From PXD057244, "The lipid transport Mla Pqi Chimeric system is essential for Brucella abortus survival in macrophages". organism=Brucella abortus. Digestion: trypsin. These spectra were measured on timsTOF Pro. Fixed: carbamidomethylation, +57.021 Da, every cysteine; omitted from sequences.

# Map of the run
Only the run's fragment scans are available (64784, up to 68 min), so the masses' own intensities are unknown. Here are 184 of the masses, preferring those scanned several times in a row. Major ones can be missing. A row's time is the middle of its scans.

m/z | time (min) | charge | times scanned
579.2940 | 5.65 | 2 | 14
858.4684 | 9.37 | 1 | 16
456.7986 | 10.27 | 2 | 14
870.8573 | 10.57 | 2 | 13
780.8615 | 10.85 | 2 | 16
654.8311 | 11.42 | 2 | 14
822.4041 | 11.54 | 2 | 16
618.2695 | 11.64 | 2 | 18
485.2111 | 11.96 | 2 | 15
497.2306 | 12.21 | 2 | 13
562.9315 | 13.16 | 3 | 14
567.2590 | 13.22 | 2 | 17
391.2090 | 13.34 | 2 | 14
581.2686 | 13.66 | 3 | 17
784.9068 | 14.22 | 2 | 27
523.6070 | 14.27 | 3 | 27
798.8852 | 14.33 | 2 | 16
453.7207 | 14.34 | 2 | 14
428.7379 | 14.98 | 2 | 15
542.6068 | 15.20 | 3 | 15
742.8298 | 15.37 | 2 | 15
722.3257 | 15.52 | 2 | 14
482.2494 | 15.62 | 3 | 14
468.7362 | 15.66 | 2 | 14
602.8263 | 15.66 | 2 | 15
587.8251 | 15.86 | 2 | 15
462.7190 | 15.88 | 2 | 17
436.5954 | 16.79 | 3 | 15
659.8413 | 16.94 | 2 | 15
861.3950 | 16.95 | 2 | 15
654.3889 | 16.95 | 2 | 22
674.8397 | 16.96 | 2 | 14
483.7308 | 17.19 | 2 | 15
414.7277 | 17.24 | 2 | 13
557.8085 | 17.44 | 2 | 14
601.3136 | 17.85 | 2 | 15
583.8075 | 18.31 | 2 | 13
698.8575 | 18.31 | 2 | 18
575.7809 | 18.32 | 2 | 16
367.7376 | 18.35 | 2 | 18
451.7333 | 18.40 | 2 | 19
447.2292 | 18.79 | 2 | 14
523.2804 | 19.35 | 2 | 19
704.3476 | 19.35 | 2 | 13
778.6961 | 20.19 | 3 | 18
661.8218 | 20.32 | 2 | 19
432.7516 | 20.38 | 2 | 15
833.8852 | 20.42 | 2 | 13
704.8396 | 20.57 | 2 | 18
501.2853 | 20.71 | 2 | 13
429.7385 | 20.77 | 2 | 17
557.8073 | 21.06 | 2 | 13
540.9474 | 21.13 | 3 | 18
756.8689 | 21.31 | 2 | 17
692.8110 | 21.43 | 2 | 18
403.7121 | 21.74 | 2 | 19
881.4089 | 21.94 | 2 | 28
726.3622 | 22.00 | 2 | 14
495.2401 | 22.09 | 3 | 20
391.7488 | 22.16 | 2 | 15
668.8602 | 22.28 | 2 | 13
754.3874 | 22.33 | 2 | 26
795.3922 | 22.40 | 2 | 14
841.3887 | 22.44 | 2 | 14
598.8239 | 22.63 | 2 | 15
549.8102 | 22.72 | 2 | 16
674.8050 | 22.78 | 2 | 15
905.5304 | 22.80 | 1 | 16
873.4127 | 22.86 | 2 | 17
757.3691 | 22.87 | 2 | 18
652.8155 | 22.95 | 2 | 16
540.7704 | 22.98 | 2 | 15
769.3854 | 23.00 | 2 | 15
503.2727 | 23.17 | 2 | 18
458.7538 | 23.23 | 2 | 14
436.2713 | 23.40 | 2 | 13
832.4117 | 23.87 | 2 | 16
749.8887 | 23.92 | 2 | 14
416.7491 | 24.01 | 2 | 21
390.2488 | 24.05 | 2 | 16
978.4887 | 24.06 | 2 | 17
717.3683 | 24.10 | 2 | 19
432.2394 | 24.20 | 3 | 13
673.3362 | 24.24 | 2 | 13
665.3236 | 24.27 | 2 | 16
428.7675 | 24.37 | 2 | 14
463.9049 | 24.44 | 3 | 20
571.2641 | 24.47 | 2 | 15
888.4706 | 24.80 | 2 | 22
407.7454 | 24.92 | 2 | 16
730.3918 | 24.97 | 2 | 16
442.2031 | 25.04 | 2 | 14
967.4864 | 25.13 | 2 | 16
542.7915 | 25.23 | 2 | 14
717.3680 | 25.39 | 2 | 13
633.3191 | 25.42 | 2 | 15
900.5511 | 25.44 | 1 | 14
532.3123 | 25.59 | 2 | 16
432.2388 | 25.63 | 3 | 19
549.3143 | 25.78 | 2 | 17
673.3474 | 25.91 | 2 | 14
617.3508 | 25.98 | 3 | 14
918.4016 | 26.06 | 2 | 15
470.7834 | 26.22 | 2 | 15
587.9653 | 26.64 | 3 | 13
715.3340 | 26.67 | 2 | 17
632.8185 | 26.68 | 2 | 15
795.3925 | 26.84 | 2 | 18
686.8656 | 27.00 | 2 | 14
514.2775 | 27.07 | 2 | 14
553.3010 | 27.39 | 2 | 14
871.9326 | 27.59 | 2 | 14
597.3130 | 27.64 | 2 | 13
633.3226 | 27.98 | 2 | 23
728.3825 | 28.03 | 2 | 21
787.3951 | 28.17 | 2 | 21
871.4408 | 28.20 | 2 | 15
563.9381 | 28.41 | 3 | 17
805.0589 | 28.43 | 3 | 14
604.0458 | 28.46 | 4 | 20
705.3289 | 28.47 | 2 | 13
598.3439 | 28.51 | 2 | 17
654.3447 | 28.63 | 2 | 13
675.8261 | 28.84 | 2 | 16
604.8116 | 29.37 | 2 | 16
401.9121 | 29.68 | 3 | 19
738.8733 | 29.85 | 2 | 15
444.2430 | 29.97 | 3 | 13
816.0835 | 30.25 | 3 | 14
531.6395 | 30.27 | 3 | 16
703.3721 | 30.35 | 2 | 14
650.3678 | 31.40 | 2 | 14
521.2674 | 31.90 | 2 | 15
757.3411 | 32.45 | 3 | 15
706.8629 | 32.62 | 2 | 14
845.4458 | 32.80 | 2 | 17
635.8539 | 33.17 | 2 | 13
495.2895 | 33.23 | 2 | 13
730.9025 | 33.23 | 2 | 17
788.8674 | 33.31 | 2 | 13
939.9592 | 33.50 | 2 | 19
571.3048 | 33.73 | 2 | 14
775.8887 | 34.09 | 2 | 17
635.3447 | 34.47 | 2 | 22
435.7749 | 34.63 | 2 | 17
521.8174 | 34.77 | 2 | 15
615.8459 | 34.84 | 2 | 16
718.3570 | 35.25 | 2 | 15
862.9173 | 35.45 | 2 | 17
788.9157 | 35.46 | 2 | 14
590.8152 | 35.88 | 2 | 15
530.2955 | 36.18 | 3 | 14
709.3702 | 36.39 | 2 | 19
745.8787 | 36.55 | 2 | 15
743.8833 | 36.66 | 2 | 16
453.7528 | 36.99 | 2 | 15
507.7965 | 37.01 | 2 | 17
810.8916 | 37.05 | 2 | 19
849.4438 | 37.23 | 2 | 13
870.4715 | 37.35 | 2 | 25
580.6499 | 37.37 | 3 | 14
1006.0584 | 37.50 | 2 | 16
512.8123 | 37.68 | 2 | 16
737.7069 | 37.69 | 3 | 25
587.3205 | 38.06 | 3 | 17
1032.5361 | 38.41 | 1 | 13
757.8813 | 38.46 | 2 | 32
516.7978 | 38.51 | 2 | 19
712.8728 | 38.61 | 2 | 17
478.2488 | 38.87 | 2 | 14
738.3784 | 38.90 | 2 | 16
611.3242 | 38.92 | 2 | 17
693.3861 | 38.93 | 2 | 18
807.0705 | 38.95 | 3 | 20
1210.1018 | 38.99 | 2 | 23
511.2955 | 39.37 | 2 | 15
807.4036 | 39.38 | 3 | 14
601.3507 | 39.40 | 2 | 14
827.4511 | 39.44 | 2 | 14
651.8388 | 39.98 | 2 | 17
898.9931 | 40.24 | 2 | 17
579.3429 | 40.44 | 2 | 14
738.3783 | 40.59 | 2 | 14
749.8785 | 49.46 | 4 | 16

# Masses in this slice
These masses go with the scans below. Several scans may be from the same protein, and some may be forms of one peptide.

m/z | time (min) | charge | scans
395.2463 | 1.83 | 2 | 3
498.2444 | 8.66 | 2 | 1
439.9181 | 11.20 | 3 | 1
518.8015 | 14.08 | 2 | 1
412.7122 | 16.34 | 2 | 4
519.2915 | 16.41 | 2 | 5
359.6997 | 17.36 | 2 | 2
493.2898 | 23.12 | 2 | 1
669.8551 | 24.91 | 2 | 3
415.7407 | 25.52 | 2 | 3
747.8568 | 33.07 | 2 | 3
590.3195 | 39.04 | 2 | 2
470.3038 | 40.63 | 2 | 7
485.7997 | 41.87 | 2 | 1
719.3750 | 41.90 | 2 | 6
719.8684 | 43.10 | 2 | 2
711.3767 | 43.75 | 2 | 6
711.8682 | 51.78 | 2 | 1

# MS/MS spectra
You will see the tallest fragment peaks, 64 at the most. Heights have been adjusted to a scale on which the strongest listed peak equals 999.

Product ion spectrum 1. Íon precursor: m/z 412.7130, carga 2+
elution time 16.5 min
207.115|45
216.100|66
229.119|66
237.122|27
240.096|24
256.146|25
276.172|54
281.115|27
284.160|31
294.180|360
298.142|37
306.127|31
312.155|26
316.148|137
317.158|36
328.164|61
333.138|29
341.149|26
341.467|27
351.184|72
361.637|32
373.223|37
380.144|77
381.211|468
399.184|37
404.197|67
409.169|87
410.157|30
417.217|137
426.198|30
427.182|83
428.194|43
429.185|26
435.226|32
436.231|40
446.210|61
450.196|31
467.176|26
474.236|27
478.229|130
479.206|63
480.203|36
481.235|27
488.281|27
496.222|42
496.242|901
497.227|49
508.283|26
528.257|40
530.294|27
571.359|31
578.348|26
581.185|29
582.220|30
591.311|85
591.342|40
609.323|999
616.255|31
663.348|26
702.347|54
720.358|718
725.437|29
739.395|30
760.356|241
Match: SQIDSFK [almost certain]
Assigned peaks:
207.115|45 ?
216.100|66 b2
229.119|66 int(ID)
237.122|27 ?
240.096|24 ?
256.146|25 ?
276.172|54 y2-H2O
281.115|27 ?
284.160|31 ?
294.180|360 y2
298.142|37 ?
306.127|31 ?
312.155|26 b3-NH3
316.148|137 int(IDS)
317.158|36 ?
328.164|61 ?
333.138|29 ?
341.149|26 ?
341.467|27 ?
351.184|72 ?
361.637|32 ?
373.223|37 ?
380.144|77 ?
381.211|468 y3
399.184|37 ?
404.197|67 parent-NH3++
409.169|87 ?
410.157|30 ?
417.217|137 ?
426.198|30 b4-H2O
427.182|83 b4-NH3
428.194|43 ?
429.185|26 ?
435.226|32 ?
436.231|40 ?
446.210|61 ?
450.196|31 ?
467.176|26 ?
474.236|27 ?
478.229|130 y4-H2O
479.206|63 y4-NH3
480.203|36 ?
481.235|27 ?
488.281|27 ?
496.222|42 ?
496.242|901 y4
497.227|49 ?
508.283|26 ?
528.257|40 ?
530.294|27 ?
571.359|31 ?
578.348|26 ?
581.185|29 ?
582.220|30 ?
591.311|85 y5-H2O
591.342|40 ?
609.323|999 y5
616.255|31 ?
663.348|26 ?
702.347|54 ?
720.358|718 y6-NH3
725.437|29 ?
739.395|30 ?
760.356|241 ?

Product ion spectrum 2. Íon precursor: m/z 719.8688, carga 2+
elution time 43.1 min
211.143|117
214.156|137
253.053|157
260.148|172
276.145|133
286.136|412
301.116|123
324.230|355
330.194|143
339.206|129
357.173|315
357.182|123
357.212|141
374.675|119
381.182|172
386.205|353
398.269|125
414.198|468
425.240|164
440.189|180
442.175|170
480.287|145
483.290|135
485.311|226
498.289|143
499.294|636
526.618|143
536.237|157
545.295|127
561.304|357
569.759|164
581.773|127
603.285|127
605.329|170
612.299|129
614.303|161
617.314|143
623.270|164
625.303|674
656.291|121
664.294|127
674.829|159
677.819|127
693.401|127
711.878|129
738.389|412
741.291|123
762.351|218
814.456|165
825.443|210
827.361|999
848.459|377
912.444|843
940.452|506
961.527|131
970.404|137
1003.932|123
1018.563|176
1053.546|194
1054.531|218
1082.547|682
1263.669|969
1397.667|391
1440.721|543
Match: N[Deamidated]GLAGISSLPFSM[Oxidation]K [highly likely]
Assigned peaks:
211.143|117 ?
214.156|137 ?
253.053|157 ?
260.148|172 ?
276.145|133 ?
286.136|412 b3
301.116|123 ?
324.230|355 ?
330.194|143 ?
339.206|129 ?
357.173|315 b4
357.182|123 ?
357.212|141 ?
374.675|119 ?
381.182|172 y3
386.205|353 ?
398.269|125 ?
414.198|468 b5
425.240|164 ?
440.189|180 ?
442.175|170 ?
480.287|145 ?
483.290|135 ?
485.311|226 ?
498.289|143 ?
499.294|636 ?
526.618|143 ?
536.237|157 ?
545.295|127 ?
561.304|357 ?
569.759|164 ?
581.773|127 ?
603.285|127 ?
605.329|170 ?
612.299|129 ?
614.303|161 b7
617.314|143 ?
623.270|164 ?
625.303|674 y5
656.291|121 ?
664.294|127 ?
674.829|159 ?
677.819|127 ?
693.401|127 ?
711.878|129 ?
738.389|412 y6
741.291|123 ?
762.351|218 ?
814.456|165 ?
825.443|210 ?
827.361|999 ?
848.459|377 ?
912.444|843 y8
940.452|506 ?
961.527|131 y9-CH4SO
970.404|137 ?
1003.932|123 ?
1018.563|176 ?
1053.546|194 ?
1054.531|218 ?
1082.547|682 y10
1263.669|969 ?
1397.667|391 ?
1440.721|543 ?

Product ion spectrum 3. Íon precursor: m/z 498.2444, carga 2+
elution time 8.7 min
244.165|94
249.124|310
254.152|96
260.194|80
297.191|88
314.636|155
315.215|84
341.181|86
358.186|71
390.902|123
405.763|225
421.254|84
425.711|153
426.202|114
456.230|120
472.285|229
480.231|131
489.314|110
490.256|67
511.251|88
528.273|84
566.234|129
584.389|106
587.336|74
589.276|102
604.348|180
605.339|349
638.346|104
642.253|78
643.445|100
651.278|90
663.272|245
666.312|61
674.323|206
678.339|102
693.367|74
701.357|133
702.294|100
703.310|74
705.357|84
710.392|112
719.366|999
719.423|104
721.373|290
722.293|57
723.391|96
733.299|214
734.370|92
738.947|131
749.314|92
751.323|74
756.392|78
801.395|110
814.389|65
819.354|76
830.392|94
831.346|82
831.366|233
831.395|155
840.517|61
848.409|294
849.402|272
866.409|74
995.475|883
Match: FEDDRSVK [almost certain]
Assigned peaks:
244.165|94 ?
249.124|310 a2
254.152|96 ?
260.194|80 ?
297.191|88 ?
314.636|155 ?
315.215|84 ?
341.181|86 ?
358.186|71 ?
390.902|123 ?
405.763|225 ?
421.254|84 ?
425.711|153 ?
426.202|114 ?
456.230|120 ?
472.285|229 y4-NH3
480.231|131 ?
489.314|110 y4
490.256|67 ?
511.251|88 ?
528.273|84 ?
566.234|129 ?
584.389|106 ?
587.336|74 ?
589.276|102 ?
604.348|180 ?
605.339|349 ?
638.346|104 ?
642.253|78 ?
643.445|100 ?
651.278|90 ?
663.272|245 b5
666.312|61 ?
674.323|206 ?
678.339|102 ?
693.367|74 ?
701.357|133 y6-H2O
702.294|100 ?
703.310|74 ?
705.357|84 ?
710.392|112 ?
719.366|999 y6
719.423|104 ?
721.373|290 ?
722.293|57 ?
723.391|96 ?
733.299|214 ?
734.370|92 ?
738.947|131 ?
749.314|92 ?
751.323|74 ?
756.392|78 ?
801.395|110 ?
814.389|65 ?
819.354|76 ?
830.392|94 y7-H2O
831.346|82 ?
831.366|233 b7-H2O
831.395|155 ?
840.517|61 ?
848.409|294 y7
849.402|272 ?
866.409|74 ?
995.475|883 parent

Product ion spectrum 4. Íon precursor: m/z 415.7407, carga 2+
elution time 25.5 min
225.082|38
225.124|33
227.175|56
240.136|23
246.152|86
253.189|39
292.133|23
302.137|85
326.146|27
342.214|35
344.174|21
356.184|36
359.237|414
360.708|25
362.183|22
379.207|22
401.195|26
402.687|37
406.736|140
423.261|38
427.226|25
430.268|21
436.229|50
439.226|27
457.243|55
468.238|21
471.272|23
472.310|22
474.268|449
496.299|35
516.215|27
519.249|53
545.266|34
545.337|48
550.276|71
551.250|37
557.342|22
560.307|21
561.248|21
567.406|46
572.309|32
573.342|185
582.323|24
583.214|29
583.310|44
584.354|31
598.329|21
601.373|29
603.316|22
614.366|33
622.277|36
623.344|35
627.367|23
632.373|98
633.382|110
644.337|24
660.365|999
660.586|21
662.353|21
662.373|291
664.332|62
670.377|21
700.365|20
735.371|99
Match: GISVDIAR [almost certain]
Assigned peaks:
225.082|38 ?
225.124|33 ?
227.175|56 ?
240.136|23 b3-H2O
246.152|86 y2
253.189|39 ?
292.133|23 ?
302.137|85 ?
326.146|27 ?
342.214|35 y3-NH3
344.174|21 ?
356.184|36 ?
359.237|414 y3
360.708|25 ?
362.183|22 ?
379.207|22 ?
401.195|26 ?
402.687|37 ?
406.736|140 parent-H2O++
423.261|38 ?
427.226|25 ?
430.268|21 ?
436.229|50 ?
439.226|27 ?
457.243|55 y4-NH3
468.238|21 ?
471.272|23 ?
472.310|22 ?
474.268|449 y4
496.299|35 ?
516.215|27 ?
519.249|53 ?
545.266|34 ?
545.337|48 ?
550.276|71 ?
551.250|37 ?
557.342|22 ?
560.307|21 ?
561.248|21 ?
567.406|46 ?
572.309|32 ?
573.342|185 y5
582.323|24 ?
583.214|29 ?
583.310|44 ?
584.354|31 ?
598.329|21 ?
601.373|29 ?
603.316|22 ?
614.366|33 ?
622.277|36 ?
623.344|35 ?
627.367|23 ?
632.373|98 ?
633.382|110 ?
644.337|24 ?
660.365|999 y6
660.586|21 ?
662.353|21 ?
662.373|291 ?
664.332|62 ?
670.377|21 ?
700.365|20 ?
735.371|99 ?

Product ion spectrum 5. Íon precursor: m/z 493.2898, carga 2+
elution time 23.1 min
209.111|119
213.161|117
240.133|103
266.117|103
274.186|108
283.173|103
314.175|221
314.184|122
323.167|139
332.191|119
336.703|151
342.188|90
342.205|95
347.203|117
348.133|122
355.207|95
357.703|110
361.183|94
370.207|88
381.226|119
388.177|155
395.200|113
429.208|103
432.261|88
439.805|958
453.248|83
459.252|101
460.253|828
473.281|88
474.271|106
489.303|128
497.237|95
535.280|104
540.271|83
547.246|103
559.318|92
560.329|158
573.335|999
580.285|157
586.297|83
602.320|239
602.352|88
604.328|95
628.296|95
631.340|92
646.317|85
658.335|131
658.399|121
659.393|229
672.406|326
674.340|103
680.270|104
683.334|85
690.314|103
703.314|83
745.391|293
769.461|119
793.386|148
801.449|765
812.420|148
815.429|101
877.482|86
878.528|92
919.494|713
Match: AIEVLGAQGK [almost certain]
Assigned peaks:
209.111|119 ?
213.161|117 ?
240.133|103 ?
266.117|103 ?
274.186|108 ?
283.173|103 ?
314.175|221 b3
314.184|122 y3-H2O
323.167|139 ?
332.191|119 y3
336.703|151 y7++
342.188|90 ?
342.205|95 int(IEV)
347.203|117 ?
348.133|122 ?
355.207|95 ?
357.703|110 ?
361.183|94 ?
370.207|88 int(LGAQ)
381.226|119 ?
388.177|155 ?
395.200|113 ?
429.208|103 ?
432.261|88 ?
439.805|958 ?
453.248|83 ?
459.252|101 ?
460.253|828 y5
473.281|88 ?
474.271|106 ?
489.303|128 ?
497.237|95 ?
535.280|104 ?
540.271|83 ?
547.246|103 ?
559.318|92 ?
560.329|158 ?
573.335|999 y6
580.285|157 ?
586.297|83 ?
602.320|239 ?
602.352|88 ?
604.328|95 ?
628.296|95 ?
631.340|92 ?
646.317|85 ?
658.335|131 ?
658.399|121 ?
659.393|229 ?
672.406|326 y7
674.340|103 ?
680.270|104 ?
683.334|85 ?
690.314|103 ?
703.314|83 ?
745.391|293 ?
769.461|119 ?
793.386|148 ?
801.449|765 y8
812.420|148 ?
815.429|101 ?
877.482|86 ?
878.528|92 ?
919.494|713 ?

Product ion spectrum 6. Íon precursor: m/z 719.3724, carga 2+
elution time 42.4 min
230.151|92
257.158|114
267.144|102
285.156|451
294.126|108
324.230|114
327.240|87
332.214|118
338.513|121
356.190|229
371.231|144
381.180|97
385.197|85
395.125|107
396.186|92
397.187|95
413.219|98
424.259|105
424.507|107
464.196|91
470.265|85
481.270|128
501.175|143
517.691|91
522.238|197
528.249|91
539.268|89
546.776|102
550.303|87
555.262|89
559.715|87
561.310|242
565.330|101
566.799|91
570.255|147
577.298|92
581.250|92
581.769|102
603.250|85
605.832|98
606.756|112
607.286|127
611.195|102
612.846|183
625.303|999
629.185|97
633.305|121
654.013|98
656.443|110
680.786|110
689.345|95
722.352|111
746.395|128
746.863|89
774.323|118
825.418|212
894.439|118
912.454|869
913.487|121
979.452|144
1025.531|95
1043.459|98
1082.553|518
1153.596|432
Against scan 2, the neutral mass is about 0.99 Da lighter. Shared peaks include scan 2's y3, y5, y8 and y10. Moved by the same mass: that scan's b4 to 356.190.
Match: NGLAGISSLPFSM[Oxidation]K [almost certain]
Assigned peaks:
230.151|92 y2-CH4SO
257.158|114 a3
267.144|102 b3-H2O
285.156|451 b3
294.126|108 ?
324.230|114 ?
327.240|87 ?
332.214|118 ?
338.513|121 ?
356.190|229 b4
371.231|144 ?
381.180|97 y3
385.197|85 ?
395.125|107 ?
396.186|92 b5-NH3
397.187|95 ?
413.219|98 b5
424.259|105 ?
424.507|107 ?
464.196|91 ?
470.265|85 ?
481.270|128 ?
501.175|143 ?
517.691|91 ?
522.238|197 ?
528.249|91 y4
539.268|89 ?
546.776|102 ?
550.303|87 ?
555.262|89 ?
559.715|87 ?
561.310|242 ?
565.330|101 ?
566.799|91 ?
570.255|147 ?
577.298|92 y11++
581.250|92 ?
581.769|102 ?
603.250|85 ?
605.832|98 ?
606.756|112 ?
607.286|127 y5-H2O
611.195|102 ?
612.846|183 ?
625.303|999 y5
629.185|97 ?
633.305|121 ?
654.013|98 ?
656.443|110 ?
680.786|110 ?
689.345|95 ?
722.352|111 ?
746.395|128 ?
746.863|89 ?
774.323|118 ?
825.418|212 y7
894.439|118 y8-H2O
912.454|869 y8
913.487|121 ?
979.452|144 ?
1025.531|95 y9
1043.459|98 ?
1082.553|518 y10
1153.596|432 y11

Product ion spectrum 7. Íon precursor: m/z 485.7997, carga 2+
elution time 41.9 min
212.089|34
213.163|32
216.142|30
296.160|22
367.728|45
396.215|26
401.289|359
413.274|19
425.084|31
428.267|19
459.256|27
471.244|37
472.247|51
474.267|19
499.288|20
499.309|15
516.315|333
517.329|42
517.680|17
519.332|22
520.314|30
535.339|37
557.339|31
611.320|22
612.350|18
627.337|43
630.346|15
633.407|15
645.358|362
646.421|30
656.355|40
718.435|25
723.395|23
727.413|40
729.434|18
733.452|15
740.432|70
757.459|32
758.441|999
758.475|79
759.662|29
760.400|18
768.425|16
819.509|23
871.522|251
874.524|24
Match: VLLEN[Deamidated]LLR [almost certain]
Assigned peaks:
212.089|34 ?
213.163|32 b2
216.142|30 ?
296.160|22 ?
367.728|45 ?
396.215|26 ?
401.289|359 y3
413.274|19 ?
425.084|31 ?
428.267|19 ?
459.256|27 ?
471.244|37 int(LLEN[Deamidated])
472.247|51 ?
474.267|19 ?
499.288|20 y4-NH3
499.309|15 ?
516.315|333 y4
517.329|42 ?
517.680|17 ?
519.332|22 ?
520.314|30 ?
535.339|37 ?
557.339|31 ?
611.320|22 ?
612.350|18 ?
627.337|43 y5-H2O
630.346|15 ?
633.407|15 ?
645.358|362 y5
646.421|30 ?
656.355|40 ?
718.435|25 ?
723.395|23 ?
727.413|40 ?
729.434|18 ?
733.452|15 ?
740.432|70 y6-H2O
757.459|32 ?
758.441|999 y6
758.475|79 ?
759.662|29 ?
760.400|18 ?
768.425|16 ?
819.509|23 ?
871.522|251 y7
874.524|24 ?

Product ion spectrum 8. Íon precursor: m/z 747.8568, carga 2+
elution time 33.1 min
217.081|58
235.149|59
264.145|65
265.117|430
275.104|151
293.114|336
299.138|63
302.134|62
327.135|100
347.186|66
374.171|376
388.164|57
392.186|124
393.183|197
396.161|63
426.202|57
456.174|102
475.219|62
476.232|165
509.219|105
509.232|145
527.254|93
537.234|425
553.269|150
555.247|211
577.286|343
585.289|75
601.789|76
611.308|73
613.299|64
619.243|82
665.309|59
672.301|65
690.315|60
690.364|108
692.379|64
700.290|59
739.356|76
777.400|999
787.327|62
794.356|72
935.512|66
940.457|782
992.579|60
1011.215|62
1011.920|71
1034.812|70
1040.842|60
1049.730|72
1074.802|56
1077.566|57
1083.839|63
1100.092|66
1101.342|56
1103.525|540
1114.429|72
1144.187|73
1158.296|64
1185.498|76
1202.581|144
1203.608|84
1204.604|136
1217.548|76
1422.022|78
Match: EYVYYSLTEAEK [almost certain]
Assigned peaks:
217.081|58 ?
235.149|59 ?
264.145|65 ?
265.117|430 a2
275.104|151 b2-H2O
293.114|336 b2
299.138|63 int(YY-CO)
302.134|62 int(TEA)
327.135|100 int(YY)
347.186|66 y3
374.171|376 b3-H2O
388.164|57 ?
392.186|124 b3
393.183|197 ?
396.161|63 ?
426.202|57 int(YVY)
456.174|102 ?
475.219|62 ?
476.232|165 y4
509.219|105 ?
509.232|145 ?
527.254|93 a4
537.234|425 b4-H2O
553.269|150 ?
555.247|211 b4
577.286|343 y5
585.289|75 ?
601.789|76 ?
611.308|73 ?
613.299|64 ?
619.243|82 ?
665.309|59 ?
672.301|65 ?
690.315|60 ?
690.364|108 y6
692.379|64 ?
700.290|59 b5-H2O
739.356|76 ?
777.400|999 y7
787.327|62 b6-H2O
794.356|72 ?
935.512|66 ?
940.457|782 y8
992.579|60 ?
1011.215|62 ?
1011.920|71 ?
1034.812|70 ?
1040.842|60 ?
1049.730|72 ?
1074.802|56 ?
1077.566|57 ?
1083.839|63 ?
1100.092|66 ?
1101.342|56 ?
1103.525|540 y9
1114.429|72 ?
1144.187|73 ?
1158.296|64 ?
1185.498|76 ?
1202.581|144 y10
1203.608|84 ?
1204.604|136 ?
1217.548|76 ?
1422.022|78 ?

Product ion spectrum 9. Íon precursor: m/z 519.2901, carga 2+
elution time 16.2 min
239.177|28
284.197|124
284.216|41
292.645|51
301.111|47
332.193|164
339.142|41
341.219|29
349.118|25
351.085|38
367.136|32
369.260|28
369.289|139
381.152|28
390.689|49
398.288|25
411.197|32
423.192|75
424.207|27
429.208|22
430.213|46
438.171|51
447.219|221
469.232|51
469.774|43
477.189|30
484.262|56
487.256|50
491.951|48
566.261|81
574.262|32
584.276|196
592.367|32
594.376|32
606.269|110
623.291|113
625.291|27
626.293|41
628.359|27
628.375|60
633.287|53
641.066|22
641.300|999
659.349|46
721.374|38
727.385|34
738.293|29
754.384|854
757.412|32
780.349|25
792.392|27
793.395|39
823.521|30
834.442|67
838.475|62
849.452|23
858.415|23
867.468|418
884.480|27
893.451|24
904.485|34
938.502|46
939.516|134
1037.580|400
Match: VALIGHN[Deamidated]GAGK [almost certain]
Assigned peaks:
239.177|28 ?
284.197|124 b3
284.216|41 ?
292.645|51 y6++
301.111|47 ?
332.193|164 y4
339.142|41 ?
341.219|29 ?
349.118|25 ?
351.085|38 ?
367.136|32 int(GHN[Deamidated]G)
369.260|28 ?
369.289|139 ?
381.152|28 int(HN[Deamidated]GA)
390.689|49 ?
398.288|25 ?
411.197|32 ?
423.192|75 ?
424.207|27 ?
429.208|22 ?
430.213|46 ?
438.171|51 ?
447.219|221 y5
469.232|51 ?
469.774|43 ?
477.189|30 ?
484.262|56 ?
487.256|50 ?
491.951|48 ?
566.261|81 ?
574.262|32 ?
584.276|196 y6
592.367|32 ?
594.376|32 ?
606.269|110 ?
623.291|113 ?
625.291|27 ?
626.293|41 ?
628.359|27 ?
628.375|60 ?
633.287|53 ?
641.066|22 ?
641.300|999 y7
659.349|46 ?
721.374|38 ?
727.385|34 ?
738.293|29 ?
754.384|854 y8
757.412|32 ?
780.349|25 ?
792.392|27 ?
793.395|39 ?
823.521|30 ?
834.442|67 b9
838.475|62 ?
849.452|23 ?
858.415|23 ?
867.468|418 y9
884.480|27 ?
893.451|24 ?
904.485|34 ?
938.502|46 y10
939.516|134 ?
1037.580|400 parent

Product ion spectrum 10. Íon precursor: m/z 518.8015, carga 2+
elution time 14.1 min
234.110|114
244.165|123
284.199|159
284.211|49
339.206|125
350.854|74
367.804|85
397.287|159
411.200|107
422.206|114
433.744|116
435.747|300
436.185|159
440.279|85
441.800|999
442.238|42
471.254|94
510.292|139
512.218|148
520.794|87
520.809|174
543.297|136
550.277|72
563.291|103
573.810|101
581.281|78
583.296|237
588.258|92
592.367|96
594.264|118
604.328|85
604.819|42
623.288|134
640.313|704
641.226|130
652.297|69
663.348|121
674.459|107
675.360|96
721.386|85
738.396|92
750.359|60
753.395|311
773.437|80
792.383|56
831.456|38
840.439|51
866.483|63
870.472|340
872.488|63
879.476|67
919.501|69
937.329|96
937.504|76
Relative to scan 9, this peptide measures about 0.98 Da lighter. Shared peaks include scan 9's b3. Moved by the same mass: that scan's y6 to 583.296, y7 to 640.313, y8 to 753.395, y9 to 866.483, y10 to 937.504.
Match: VALIGHNGAGK [almost certain]
Assigned peaks:
234.110|114 ?
244.165|123 ?
284.199|159 b3
284.211|49 ?
339.206|125 ?
350.854|74 ?
367.804|85 ?
397.287|159 b4
411.200|107 ?
422.206|114 ?
433.744|116 y9++
435.747|300 ?
436.185|159 ?
440.279|85 ?
441.800|999 ?
442.238|42 ?
471.254|94 ?
510.292|139 parent-NH3++
512.218|148 ?
520.794|87 ?
520.809|174 ?
543.297|136 ?
550.277|72 ?
563.291|103 ?
573.810|101 ?
581.281|78 ?
583.296|237 y6
588.258|92 ?
592.367|96 ?
594.264|118 ?
604.328|85 ?
604.819|42 ?
623.288|134 y7-NH3
640.313|704 y7
641.226|130 ?
652.297|69 ?
663.348|121 ?
674.459|107 ?
675.360|96 ?
721.386|85 ?
738.396|92 ?
750.359|60 ?
753.395|311 y8
773.437|80 ?
792.383|56 ?
831.456|38 ?
840.439|51 ?
866.483|63 y9
870.472|340 ?
872.488|63 b10-H2O
879.476|67 ?
919.501|69 ?
937.329|96 ?
937.504|76 y10

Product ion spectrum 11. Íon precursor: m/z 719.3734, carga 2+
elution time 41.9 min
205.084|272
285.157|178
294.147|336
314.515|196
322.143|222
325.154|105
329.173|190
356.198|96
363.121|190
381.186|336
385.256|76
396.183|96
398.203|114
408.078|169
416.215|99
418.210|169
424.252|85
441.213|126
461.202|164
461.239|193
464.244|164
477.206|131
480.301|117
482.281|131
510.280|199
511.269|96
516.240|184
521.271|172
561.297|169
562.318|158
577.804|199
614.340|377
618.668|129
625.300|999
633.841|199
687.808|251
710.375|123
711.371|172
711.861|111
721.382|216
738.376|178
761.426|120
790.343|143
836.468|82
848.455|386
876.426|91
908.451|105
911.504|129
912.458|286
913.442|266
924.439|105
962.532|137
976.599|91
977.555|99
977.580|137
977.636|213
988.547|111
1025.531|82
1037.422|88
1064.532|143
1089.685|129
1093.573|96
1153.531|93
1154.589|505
Same precursor as scan 6. Recurring here: scan 6's b3, b4, y3, y5, y8 and y9.
Match: NGLAGISSLPFSM[Oxidation]K [almost certain]
Assigned peaks:
205.084|272 ?
285.157|178 b3
294.147|336 y2
314.515|196 ?
322.143|222 ?
325.154|105 ?
329.173|190 ?
356.198|96 b4
363.121|190 ?
381.186|336 y3
385.256|76 ?
396.183|96 b5-NH3
398.203|114 ?
408.078|169 ?
416.215|99 ?
418.210|169 ?
424.252|85 ?
441.213|126 ?
461.202|164 ?
461.239|193 ?
464.244|164 ?
477.206|131 ?
480.301|117 ?
482.281|131 ?
510.280|199 ?
511.269|96 ?
516.240|184 ?
521.271|172 ?
561.297|169 ?
562.318|158 ?
577.804|199 ?
614.340|377 ?
618.668|129 ?
625.300|999 y5
633.841|199 y12++
687.808|251 ?
710.375|123 parent-H2O++
711.371|172 ?
711.861|111 ?
721.382|216 ?
738.376|178 y6
761.426|120 ?
790.343|143 ?
836.468|82 ?
848.455|386 y8-CH4SO
876.426|91 ?
908.451|105 ?
911.504|129 ?
912.458|286 y8
913.442|266 ?
924.439|105 ?
962.532|137 ?
976.599|91 ?
977.555|99 ?
977.580|137 ?
977.636|213 ?
988.547|111 ?
1025.531|82 y9
1037.422|88 ?
1064.532|143 y10-H2O
1089.685|129 ?
1093.573|96 ?
1153.531|93 ?
1154.589|505 ?

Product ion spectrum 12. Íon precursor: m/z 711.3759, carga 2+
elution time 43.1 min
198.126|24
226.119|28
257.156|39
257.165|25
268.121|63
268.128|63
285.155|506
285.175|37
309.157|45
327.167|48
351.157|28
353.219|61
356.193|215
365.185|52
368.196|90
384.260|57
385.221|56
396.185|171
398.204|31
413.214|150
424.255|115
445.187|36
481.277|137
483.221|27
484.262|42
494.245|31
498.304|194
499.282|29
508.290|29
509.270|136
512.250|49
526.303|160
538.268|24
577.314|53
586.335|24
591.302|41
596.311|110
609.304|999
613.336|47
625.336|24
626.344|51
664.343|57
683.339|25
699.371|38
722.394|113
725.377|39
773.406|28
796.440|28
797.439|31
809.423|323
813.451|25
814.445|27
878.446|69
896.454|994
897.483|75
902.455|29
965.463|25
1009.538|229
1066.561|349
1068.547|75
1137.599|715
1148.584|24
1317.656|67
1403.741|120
Relative to scan 6, the neutral mass is about 15.99 Da lighter. The peaks in common include scan 6's b3, b4 and b5. Shifted by that mass: scan 6's y3 to 365.185, y4 to 512.250, y5 to 609.304, y7 to 809.423, y8 to 896.454.
Match: NGLAGISSLPFSMK [almost certain]
Assigned peaks:
198.126|24 ?
226.119|28 ?
257.156|39 ?
257.165|25 ?
268.121|63 ?
268.128|63 b3-NH3
285.155|506 b3
285.175|37 ?
309.157|45 ?
327.167|48 ?
351.157|28 ?
353.219|61 ?
356.193|215 b4
365.185|52 y3
368.196|90 ?
384.260|57 ?
385.221|56 a5
396.185|171 b5-NH3
398.204|31 ?
413.214|150 b5
424.255|115 ?
445.187|36 ?
481.277|137 ?
483.221|27 ?
484.262|42 ?
494.245|31 y4-H2O
498.304|194 a6
499.282|29 ?
508.290|29 b6-H2O
509.270|136 b6-NH3
512.250|49 y4
526.303|160 b6
538.268|24 ?
577.314|53 ?
586.335|24 ?
591.302|41 y5-H2O
596.311|110 ?
609.304|999 y5
613.336|47 b7
625.336|24 ?
626.344|51 ?
664.343|57 ?
683.339|25 b8-NH3
699.371|38 ?
722.394|113 y6
725.377|39 ?
773.406|28 ?
796.440|28 ?
797.439|31 ?
809.423|323 y7
813.451|25 b9
814.445|27 ?
878.446|69 y8-H2O
896.454|994 y8
897.483|75 ?
902.455|29 ?
965.463|25 ?
1009.538|229 y9
1066.561|349 y10
1068.547|75 ?
1137.599|715 y11
1148.584|24 ?
1317.656|67 ?
1403.741|120 ?

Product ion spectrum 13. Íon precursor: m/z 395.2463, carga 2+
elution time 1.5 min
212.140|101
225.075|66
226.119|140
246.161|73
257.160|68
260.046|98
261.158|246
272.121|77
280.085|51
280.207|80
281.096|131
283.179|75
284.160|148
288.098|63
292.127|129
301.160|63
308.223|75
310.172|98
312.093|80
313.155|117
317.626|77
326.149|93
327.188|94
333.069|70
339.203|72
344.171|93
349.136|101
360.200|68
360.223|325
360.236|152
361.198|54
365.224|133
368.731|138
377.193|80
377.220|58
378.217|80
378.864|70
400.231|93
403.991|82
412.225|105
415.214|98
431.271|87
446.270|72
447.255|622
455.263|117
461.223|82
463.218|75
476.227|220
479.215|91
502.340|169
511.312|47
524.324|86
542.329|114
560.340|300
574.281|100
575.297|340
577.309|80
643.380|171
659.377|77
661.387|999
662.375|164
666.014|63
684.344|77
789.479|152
Match: KTLSVGGK [almost certain]
Assigned peaks:
212.140|101 b2-H2O
225.075|66 ?
226.119|140 ?
246.161|73 ?
257.160|68 ?
260.046|98 ?
261.158|246 y3
272.121|77 ?
280.085|51 ?
280.207|80 ?
281.096|131 ?
283.179|75 ?
284.160|148 ?
288.098|63 ?
292.127|129 ?
301.160|63 ?
308.223|75 ?
310.172|98 ?
312.093|80 ?
313.155|117 ?
317.626|77 ?
326.149|93 ?
327.188|94 ?
333.069|70 ?
339.203|72 ?
344.171|93 ?
349.136|101 ?
360.200|68 ?
360.223|325 y4
360.236|152 ?
361.198|54 ?
365.224|133 ?
368.731|138 ?
377.193|80 ?
377.220|58 ?
378.217|80 ?
378.864|70 ?
400.231|93 ?
403.991|82 ?
412.225|105 ?
415.214|98 ?
431.271|87 ?
446.270|72 ?
447.255|622 y5
455.263|117 ?
461.223|82 ?
463.218|75 ?
476.227|220 ?
479.215|91 ?
502.340|169 ?
511.312|47 ?
524.324|86 ?
542.329|114 y6-H2O
560.340|300 y6
574.281|100 ?
575.297|340 ?
577.309|80 ?
643.380|171 b7
659.377|77 ?
661.387|999 y7
662.375|164 ?
666.014|63 ?
684.344|77 ?
789.479|152 parent

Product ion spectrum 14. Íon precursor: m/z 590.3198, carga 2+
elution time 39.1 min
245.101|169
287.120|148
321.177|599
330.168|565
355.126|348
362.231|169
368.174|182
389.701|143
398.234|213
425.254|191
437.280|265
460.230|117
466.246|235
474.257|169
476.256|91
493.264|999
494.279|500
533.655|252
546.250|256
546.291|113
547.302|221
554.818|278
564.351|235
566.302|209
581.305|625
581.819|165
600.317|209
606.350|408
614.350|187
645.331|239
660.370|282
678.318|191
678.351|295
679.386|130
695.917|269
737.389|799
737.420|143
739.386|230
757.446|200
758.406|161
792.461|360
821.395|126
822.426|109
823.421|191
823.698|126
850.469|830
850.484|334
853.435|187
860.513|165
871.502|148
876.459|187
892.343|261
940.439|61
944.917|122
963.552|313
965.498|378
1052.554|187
Match: TDLLMLATSSK [almost certain]
Assigned peaks:
245.101|169 ?
287.120|148 ?
321.177|599 y3
330.168|565 b3
355.126|348 ?
362.231|169 ?
368.174|182 ?
389.701|143 ?
398.234|213 ?
425.254|191 ?
437.280|265 ?
460.230|117 ?
466.246|235 ?
474.257|169 ?
476.256|91 ?
493.264|999 y5
494.279|500 ?
533.655|252 ?
546.250|256 ?
546.291|113 ?
547.302|221 ?
554.818|278 ?
564.351|235 ?
566.302|209 ?
581.305|625 parent-H2O++
581.819|165 ?
600.317|209 ?
606.350|408 y6
614.350|187 ?
645.331|239 ?
660.370|282 ?
678.318|191 ?
678.351|295 ?
679.386|130 ?
695.917|269 ?
737.389|799 y7
737.420|143 ?
739.386|230 ?
757.446|200 ?
758.406|161 b7
792.461|360 ?
821.395|126 ?
822.426|109 ?
823.421|191 ?
823.698|126 ?
850.469|830 y8
850.484|334 ?
853.435|187 ?
860.513|165 ?
871.502|148 ?
876.459|187 ?
892.343|261 ?
940.439|61 ?
944.917|122 ?
963.552|313 y9
965.498|378 ?
1052.554|187 ?

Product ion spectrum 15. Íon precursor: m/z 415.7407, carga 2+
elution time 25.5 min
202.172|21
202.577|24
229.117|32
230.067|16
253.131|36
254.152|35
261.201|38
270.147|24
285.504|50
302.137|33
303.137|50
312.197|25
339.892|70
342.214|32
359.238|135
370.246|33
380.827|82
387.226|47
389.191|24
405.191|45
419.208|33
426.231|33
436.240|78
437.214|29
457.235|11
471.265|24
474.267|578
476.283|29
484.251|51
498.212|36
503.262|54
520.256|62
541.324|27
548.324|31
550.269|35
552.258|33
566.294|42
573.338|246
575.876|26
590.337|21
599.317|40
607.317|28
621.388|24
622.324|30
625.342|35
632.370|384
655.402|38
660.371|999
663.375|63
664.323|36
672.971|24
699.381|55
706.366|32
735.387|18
The same precursor as scan 4 and at about the same time. Recurring here: scan 4's y3, y4, y5 and y6.
Match: GISVDIAR [almost certain]
Assigned peaks:
202.172|21 ?
202.577|24 ?
229.117|32 int(DI)
230.067|16 ?
253.131|36 ?
254.152|35 ?
261.201|38 ?
270.147|24 ?
285.504|50 ?
302.137|33 int(SVD)
303.137|50 ?
312.197|25 ?
339.892|70 ?
342.214|32 y3-NH3
359.238|135 y3
370.246|33 ?
380.827|82 ?
387.226|47 y7++
389.191|24 ?
405.191|45 ?
419.208|33 ?
426.231|33 ?
436.240|78 ?
437.214|29 ?
457.235|11 y4-NH3
471.265|24 ?
474.267|578 y4
476.283|29 ?
484.251|51 ?
498.212|36 ?
503.262|54 ?
520.256|62 ?
541.324|27 ?
548.324|31 ?
550.269|35 ?
552.258|33 ?
566.294|42 ?
573.338|246 y5
575.876|26 ?
590.337|21 ?
599.317|40 ?
607.317|28 ?
621.388|24 ?
622.324|30 ?
625.342|35 ?
632.370|384 ?
655.402|38 ?
660.371|999 y6
663.375|63 ?
664.323|36 ?
672.971|24 ?
699.381|55 ?
706.366|32 ?
735.387|18 ?

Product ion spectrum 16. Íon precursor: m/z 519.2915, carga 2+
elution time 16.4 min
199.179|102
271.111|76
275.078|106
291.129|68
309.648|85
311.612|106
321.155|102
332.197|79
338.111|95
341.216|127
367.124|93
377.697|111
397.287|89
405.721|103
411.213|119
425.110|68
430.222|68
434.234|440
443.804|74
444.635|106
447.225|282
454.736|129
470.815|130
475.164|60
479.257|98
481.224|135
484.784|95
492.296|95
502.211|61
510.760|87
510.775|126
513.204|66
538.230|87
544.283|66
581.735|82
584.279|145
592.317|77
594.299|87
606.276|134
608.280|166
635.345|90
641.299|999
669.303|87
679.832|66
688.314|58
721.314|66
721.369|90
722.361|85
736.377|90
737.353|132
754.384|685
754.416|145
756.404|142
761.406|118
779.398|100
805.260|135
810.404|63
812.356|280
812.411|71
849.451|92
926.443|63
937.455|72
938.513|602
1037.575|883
Same precursor as scan 9 and at about the same time. The peaks in common include that scan's y4, y5, y6, y7, y8 and y10.
Match: VALIGHN[Deamidated]GAGK [almost certain]
Assigned peaks:
199.179|102 ?
271.111|76 ?
275.078|106 ?
291.129|68 ?
309.648|85 ?
311.612|106 ?
321.155|102 y7++
332.197|79 y4
338.111|95 ?
341.216|127 ?
367.124|93 ?
377.697|111 y8++
397.287|89 b4
405.721|103 ?
411.213|119 ?
425.110|68 ?
430.222|68 ?
434.234|440 y9++
443.804|74 ?
444.635|106 ?
447.225|282 y5
454.736|129 ?
470.815|130 ?
475.164|60 ?
479.257|98 ?
481.224|135 ?
484.784|95 ?
492.296|95 ?
502.211|61 ?
510.760|87 ?
510.775|126 parent-NH3++
513.204|66 ?
538.230|87 ?
544.283|66 ?
581.735|82 ?
584.279|145 y6
592.317|77 ?
594.299|87 ?
606.276|134 ?
608.280|166 ?
635.345|90 ?
641.299|999 y7
669.303|87 ?
679.832|66 ?
688.314|58 ?
721.314|66 ?
721.369|90 ?
722.361|85 ?
736.377|90 ?
737.353|132 y8-NH3
754.384|685 y8
754.416|145 ?
756.404|142 ?
761.406|118 ?
779.398|100 ?
805.260|135 ?
810.404|63 ?
812.356|280 ?
812.411|71 ?
849.451|92 ?
926.443|63 ?
937.455|72 ?
938.513|602 y10
1037.575|883 parent

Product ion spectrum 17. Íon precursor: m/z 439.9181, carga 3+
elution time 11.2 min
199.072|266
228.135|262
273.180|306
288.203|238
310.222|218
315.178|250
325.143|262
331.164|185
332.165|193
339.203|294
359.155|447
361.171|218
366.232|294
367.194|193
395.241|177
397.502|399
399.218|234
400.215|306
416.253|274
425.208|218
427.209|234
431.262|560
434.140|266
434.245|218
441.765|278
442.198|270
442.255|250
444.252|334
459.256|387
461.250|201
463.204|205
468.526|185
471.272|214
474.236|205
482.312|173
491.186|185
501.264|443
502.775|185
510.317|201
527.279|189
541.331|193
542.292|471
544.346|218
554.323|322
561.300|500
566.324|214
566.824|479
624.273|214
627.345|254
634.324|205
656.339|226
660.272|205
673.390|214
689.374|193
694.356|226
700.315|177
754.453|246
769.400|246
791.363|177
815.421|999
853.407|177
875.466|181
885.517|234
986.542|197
Match: SVKKSDIENVAK [highly likely]
Assigned peaks:
199.072|266 ?
228.135|262 ?
273.180|306 ?
288.203|238 ?
310.222|218 ?
315.178|250 ?
325.143|262 ?
331.164|185 ?
332.165|193 ?
339.203|294 ?
359.155|447 ?
361.171|218 ?
366.232|294 ?
367.194|193 ?
395.241|177 ?
397.502|399 ?
399.218|234 ?
400.215|306 ?
416.253|274 ?
425.208|218 ?
427.209|234 ?
431.262|560 y4
434.140|266 ?
434.245|218 parent-NH3+++
441.765|278 ?
442.198|270 ?
442.255|250 ?
444.252|334 b8++
459.256|387 ?
461.250|201 ?
463.204|205 ?
468.526|185 ?
471.272|214 ?
474.236|205 ?
482.312|173 ?
491.186|185 ?
501.264|443 b9++
502.775|185 ?
510.317|201 ?
527.279|189 ?
541.331|193 ?
542.292|471 y5-H2O
544.346|218 ?
554.323|322 ?
561.300|500 ?
566.324|214 y10++
566.824|479 ?
624.273|214 ?
627.345|254 b6-H2O
634.324|205 ?
656.339|226 ?
660.272|205 ?
673.390|214 y6
689.374|193 ?
694.356|226 ?
700.315|177 ?
754.453|246 ?
769.400|246 ?
791.363|177 ?
815.421|999 ?
853.407|177 ?
875.466|181 ?
885.517|234 ?
986.542|197 ?

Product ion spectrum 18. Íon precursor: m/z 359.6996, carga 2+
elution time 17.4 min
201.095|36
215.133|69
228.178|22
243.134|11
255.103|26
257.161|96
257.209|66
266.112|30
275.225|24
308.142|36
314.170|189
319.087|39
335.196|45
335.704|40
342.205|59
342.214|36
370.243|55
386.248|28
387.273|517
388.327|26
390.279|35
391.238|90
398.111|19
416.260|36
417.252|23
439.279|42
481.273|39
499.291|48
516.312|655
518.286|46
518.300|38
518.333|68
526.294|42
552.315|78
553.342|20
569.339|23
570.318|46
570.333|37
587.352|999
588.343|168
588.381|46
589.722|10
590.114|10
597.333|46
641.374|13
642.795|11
Match: MAAANLK [more likely than not]
Assigned peaks:
201.095|36 ?
215.133|69 ?
228.178|22 ?
243.134|11 ?
255.103|26 ?
257.161|96 ?
257.209|66 ?
266.112|30 ?
275.225|24 ?
308.142|36 ?
314.170|189 ?
319.087|39 ?
335.196|45 ?
335.704|40 ?
342.205|59 ?
342.214|36 ?
370.243|55 ?
386.248|28 ?
387.273|517 ?
388.327|26 ?
390.279|35 ?
391.238|90 ?
398.111|19 ?
416.260|36 ?
417.252|23 ?
439.279|42 ?
481.273|39 ?
499.291|48 y5-NH3
516.312|655 y5
518.286|46 ?
518.300|38 ?
518.333|68 ?
526.294|42 ?
552.315|78 ?
553.342|20 ?
569.339|23 ?
570.318|46 y6-NH3
570.333|37 ?
587.352|999 y6
588.343|168 ?
588.381|46 ?
589.722|10 ?
590.114|10 ?
597.333|46 ?
641.374|13 ?
642.795|11 ?

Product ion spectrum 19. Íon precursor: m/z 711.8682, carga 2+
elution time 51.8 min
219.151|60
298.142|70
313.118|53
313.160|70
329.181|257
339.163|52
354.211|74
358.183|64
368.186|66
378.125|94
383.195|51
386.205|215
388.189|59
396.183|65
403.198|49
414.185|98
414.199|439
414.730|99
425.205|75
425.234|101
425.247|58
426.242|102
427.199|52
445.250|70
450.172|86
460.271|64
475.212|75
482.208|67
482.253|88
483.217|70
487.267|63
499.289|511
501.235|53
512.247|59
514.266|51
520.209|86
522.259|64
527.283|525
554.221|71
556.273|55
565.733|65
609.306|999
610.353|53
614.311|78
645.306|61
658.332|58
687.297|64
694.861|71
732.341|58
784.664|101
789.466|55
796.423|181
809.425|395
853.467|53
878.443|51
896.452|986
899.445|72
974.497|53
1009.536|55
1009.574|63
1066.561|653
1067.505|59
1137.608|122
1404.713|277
Against scan 12, this peptide measures about 0.98 Da heavier. Shared peaks include that scan's y4, y5, y7, y8, y9, y10 and y11. Shifted by that mass: scan 12's b5 to 414.199, b6 to 527.283, b7 to 614.311.
Match: N[Deamidated]GLAGISSLPFSMK [almost certain]
Assigned peaks:
219.151|60 ?
298.142|70 ?
313.118|53 ?
313.160|70 ?
329.181|257 int(AGIS)
339.163|52 b4-H2O
354.211|74 ?
358.183|64 ?
368.186|66 ?
378.125|94 ?
383.195|51 ?
386.205|215 a5
388.189|59 ?
396.183|65 b5-H2O
403.198|49 ?
414.185|98 ?
414.199|439 b5
414.730|99 ?
425.205|75 ?
425.234|101 ?
425.247|58 ?
426.242|102 ?
427.199|52 ?
445.250|70 ?
450.172|86 ?
460.271|64 ?
475.212|75 ?
482.208|67 ?
482.253|88 ?
483.217|70 ?
487.267|63 ?
499.289|511 a6
501.235|53 ?
512.247|59 y4
514.266|51 ?
520.209|86 ?
522.259|64 ?
527.283|525 b6
554.221|71 ?
556.273|55 ?
565.733|65 ?
609.306|999 y5
610.353|53 ?
614.311|78 b7
645.306|61 ?
658.332|58 ?
687.297|64 ?
694.861|71 ?
732.341|58 ?
784.664|101 ?
789.466|55 ?
796.423|181 b9-H2O
809.425|395 y7
853.467|53 ?
878.443|51 y8-H2O
896.452|986 y8
899.445|72 ?
974.497|53 ?
1009.536|55 y9
1009.574|63 ?
1066.561|653 y10
1067.505|59 ?
1137.608|122 y11
1404.713|277 ?

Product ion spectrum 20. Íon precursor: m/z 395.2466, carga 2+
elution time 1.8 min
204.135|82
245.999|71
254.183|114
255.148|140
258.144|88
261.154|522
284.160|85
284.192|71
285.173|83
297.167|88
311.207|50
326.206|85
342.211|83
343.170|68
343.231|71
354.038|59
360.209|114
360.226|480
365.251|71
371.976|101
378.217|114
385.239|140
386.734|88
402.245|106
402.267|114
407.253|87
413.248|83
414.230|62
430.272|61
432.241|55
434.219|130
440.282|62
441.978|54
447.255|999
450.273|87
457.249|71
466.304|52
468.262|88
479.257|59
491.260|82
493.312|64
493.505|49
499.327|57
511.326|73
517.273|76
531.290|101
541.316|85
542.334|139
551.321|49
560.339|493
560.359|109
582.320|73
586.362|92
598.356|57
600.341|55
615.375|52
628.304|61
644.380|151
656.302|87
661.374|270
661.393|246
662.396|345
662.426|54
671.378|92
The same precursor as scan 13 and at about the same time. Recurring here: that scan's y3, y4, y5, y6 and y7.
Match: KTLSVGGK [almost certain]
Assigned peaks:
204.135|82 y2
245.999|71 ?
254.183|114 ?
255.148|140 ?
258.144|88 ?
261.154|522 y3
284.160|85 ?
284.192|71 ?
285.173|83 b6-NH3++
297.167|88 ?
311.207|50 ?
326.206|85 b3-NH3
342.211|83 ?
343.170|68 ?
343.231|71 b3
354.038|59 ?
360.209|114 ?
360.226|480 y4
365.251|71 ?
371.976|101 ?
378.217|114 ?
385.239|140 ?
386.734|88 parent-NH3++
402.245|106 ?
402.267|114 ?
407.253|87 ?
413.248|83 b4-NH3
414.230|62 ?
430.272|61 b4
432.241|55 ?
434.219|130 ?
440.282|62 ?
441.978|54 ?
447.255|999 y5
450.273|87 ?
457.249|71 ?
466.304|52 ?
468.262|88 ?
479.257|59 ?
491.260|82 ?
493.312|64 ?
493.505|49 ?
499.327|57 ?
511.326|73 b5-H2O
517.273|76 ?
531.290|101 ?
541.316|85 ?
542.334|139 y6-H2O
551.321|49 ?
560.339|493 y6
560.359|109 ?
582.320|73 ?
586.362|92 b6
598.356|57 ?
600.341|55 ?
615.375|52 ?
628.304|61 ?
644.380|151 ?
656.302|87 ?
661.374|270 ?
661.393|246 y7
662.396|345 ?
662.426|54 ?
671.378|92 ?

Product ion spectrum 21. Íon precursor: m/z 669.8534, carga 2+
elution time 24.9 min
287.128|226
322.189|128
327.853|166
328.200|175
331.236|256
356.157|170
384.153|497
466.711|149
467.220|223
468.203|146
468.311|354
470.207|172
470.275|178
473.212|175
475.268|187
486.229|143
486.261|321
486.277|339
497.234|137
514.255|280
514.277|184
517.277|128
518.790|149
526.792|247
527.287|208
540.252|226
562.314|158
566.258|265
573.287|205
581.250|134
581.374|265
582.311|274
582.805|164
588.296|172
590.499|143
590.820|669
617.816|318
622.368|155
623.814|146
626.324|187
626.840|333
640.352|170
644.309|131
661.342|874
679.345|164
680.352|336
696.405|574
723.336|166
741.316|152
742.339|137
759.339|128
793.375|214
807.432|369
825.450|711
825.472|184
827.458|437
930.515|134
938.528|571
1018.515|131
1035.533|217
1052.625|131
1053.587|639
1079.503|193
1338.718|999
Match: SAGANIEDIHALK [almost certain]
Assigned peaks:
287.128|226 ?
322.189|128 int(IHA)
327.853|166 ?
328.200|175 ?
331.236|256 y3
356.157|170 ?
384.153|497 b5-NH3
466.711|149 ?
467.220|223 ?
468.203|146 ?
468.311|354 ?
470.207|172 ?
470.275|178 ?
473.212|175 ?
475.268|187 ?
486.229|143 ?
486.261|321 ?
486.277|339 ?
497.234|137 b6-NH3
514.255|280 b6
514.277|184 ?
517.277|128 ?
518.790|149 ?
526.792|247 y9++
527.287|208 ?
540.252|226 b11++
562.314|158 y10++
566.258|265 ?
573.287|205 ?
581.250|134 ?
581.374|265 y5
582.311|274 y11-NH3++
582.805|164 ?
588.296|172 b12-NH3++
590.499|143 ?
590.820|669 y11++
617.816|318 y12-NH3++
622.368|155 ?
623.814|146 ?
626.324|187 ?
626.840|333 ?
640.352|170 ?
644.309|131 ?
661.342|874 parent-NH3++
679.345|164 ?
680.352|336 ?
696.405|574 y6
723.336|166 ?
741.316|152 b8-NH3
742.339|137 ?
759.339|128 ?
793.375|214 ?
807.432|369 y7-H2O
825.450|711 y7
825.472|184 ?
827.458|437 ?
930.515|134 ?
938.528|571 y8
1018.515|131 ?
1035.533|217 y9-NH3
1052.625|131 ?
1053.587|639 ?
1079.503|193 b11
1338.718|999 ?

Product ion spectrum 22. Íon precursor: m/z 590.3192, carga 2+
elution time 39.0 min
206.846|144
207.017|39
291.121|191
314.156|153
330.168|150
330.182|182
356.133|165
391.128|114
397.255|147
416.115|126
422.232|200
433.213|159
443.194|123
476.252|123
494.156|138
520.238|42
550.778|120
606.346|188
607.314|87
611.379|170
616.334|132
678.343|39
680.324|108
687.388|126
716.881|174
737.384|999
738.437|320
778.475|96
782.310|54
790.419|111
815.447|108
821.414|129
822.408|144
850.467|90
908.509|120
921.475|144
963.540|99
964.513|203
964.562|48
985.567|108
The same precursor as scan 14 and at about the same time. Recurring here: scan 14's b3, y6, y7, y8 and y9.
Match: TDLLMLATSSK [almost certain]
Assigned peaks:
206.846|144 ?
207.017|39 ?
291.121|191 ?
314.156|153 ?
330.168|150 b3
330.182|182 ?
356.133|165 ?
391.128|114 ?
397.255|147 ?
416.115|126 ?
422.232|200 y4
433.213|159 ?
443.194|123 ?
476.252|123 ?
494.156|138 ?
520.238|42 ?
550.778|120 ?
606.346|188 y6
607.314|87 ?
611.379|170 ?
616.334|132 ?
678.343|39 ?
680.324|108 ?
687.388|126 ?
716.881|174 ?
737.384|999 y7
738.437|320 ?
778.475|96 ?
782.310|54 ?
790.419|111 ?
815.447|108 ?
821.414|129 ?
822.408|144 ?
850.467|90 y8
908.509|120 ?
921.475|144 ?
963.540|99 y9
964.513|203 ?
964.562|48 ?
985.567|108 ?

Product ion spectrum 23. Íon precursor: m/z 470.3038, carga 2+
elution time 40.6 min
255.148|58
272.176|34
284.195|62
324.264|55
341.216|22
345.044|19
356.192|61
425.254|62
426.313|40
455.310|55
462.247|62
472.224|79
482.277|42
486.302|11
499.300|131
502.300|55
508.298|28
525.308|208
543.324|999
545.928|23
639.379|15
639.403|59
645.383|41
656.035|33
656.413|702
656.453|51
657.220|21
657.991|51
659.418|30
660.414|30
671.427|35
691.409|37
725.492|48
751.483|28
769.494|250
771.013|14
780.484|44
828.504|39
Match: GLLLGLTPR [almost certain]
Assigned peaks:
255.148|58 y2-NH3
272.176|34 y2
284.195|62 b3
324.264|55 ?
341.216|22 ?
345.044|19 ?
356.192|61 y3-NH3
425.254|62 ?
426.313|40 ?
455.310|55 ?
462.247|62 ?
472.224|79 ?
482.277|42 ?
486.302|11 y4
499.300|131 ?
502.300|55 ?
508.298|28 ?
525.308|208 y5-H2O
543.324|999 y5
545.928|23 ?
639.379|15 y6-NH3
639.403|59 ?
645.383|41 ?
656.035|33 ?
656.413|702 y6
656.453|51 ?
657.220|21 ?
657.991|51 ?
659.418|30 ?
660.414|30 ?
671.427|35 ?
691.409|37 ?
725.492|48 ?
751.483|28 y7-H2O
769.494|250 y7
771.013|14 ?
780.484|44 ?
828.504|39 ?

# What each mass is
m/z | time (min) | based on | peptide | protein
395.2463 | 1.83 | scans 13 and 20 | KTLSVGGK | acnA
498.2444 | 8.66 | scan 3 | FEDDRSVK | acnA
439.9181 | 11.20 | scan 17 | SVKKSDIENVAK | acnA
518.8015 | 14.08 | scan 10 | VALIGHNGAGK | rfbE
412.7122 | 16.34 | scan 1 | SQIDSFK | acnA
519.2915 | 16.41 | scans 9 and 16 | VALIGHN[Deamidated]GAGK | rfbE
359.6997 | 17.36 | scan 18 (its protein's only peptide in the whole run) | MAAANLK (uncertain) | AsmA domain-containing protein (Q57CA1), if the peptide is right (rests on one peptide)
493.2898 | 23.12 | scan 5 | AIEVLGAQGK | Urease operon 23 kDa accessory protein (Q57F36)
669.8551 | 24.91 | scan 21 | SAGANIEDIHALK | rfbE
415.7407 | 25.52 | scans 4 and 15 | GISVDIAR | rfbE
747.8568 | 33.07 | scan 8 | EYVYYSLTEAEK | acnA
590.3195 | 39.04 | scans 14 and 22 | TDLLMLATSSK | Urease operon 23 kDa accessory protein (Q57F36)
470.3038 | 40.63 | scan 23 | GLLLGLTPR | rfbE
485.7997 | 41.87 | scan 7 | VLLEN[Deamidated]LLR | acnA
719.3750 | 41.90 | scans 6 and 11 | NGLAGISSLPFSM[Oxidation]K | acnA
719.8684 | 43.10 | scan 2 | N[Deamidated]GLAGISSLPFSM[Oxidation]K | acnA
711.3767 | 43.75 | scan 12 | NGLAGISSLPFSMK | acnA
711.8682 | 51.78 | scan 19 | N[Deamidated]GLAGISSLPFSMK | acnA

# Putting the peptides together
- Scans 1, 2, 3, 6, 7, 8, 11, 12, 13, 17, 19 and 20: 7 peptides of Aconitate hydratase (acnA, Q57FS8). These scans cover residues 2-8 and 11-69 of its 895 residues.
- Scans 4, 9, 10, 15, 16, 21 and 23: 4 peptides of RfbE, O-antigen export system ATP-binding protein RfbE (rfbE, Q57EK6). These scans cover residues 38-58, 62-72 and 120-128 of its 252 residues.
- Scans 5, 14 and 22: 2 peptides of Urease operon 23 kDa accessory protein (BruAb1_0348, Q57F36). These scans cover residues 63-73 and 130-139 of its 224 residues.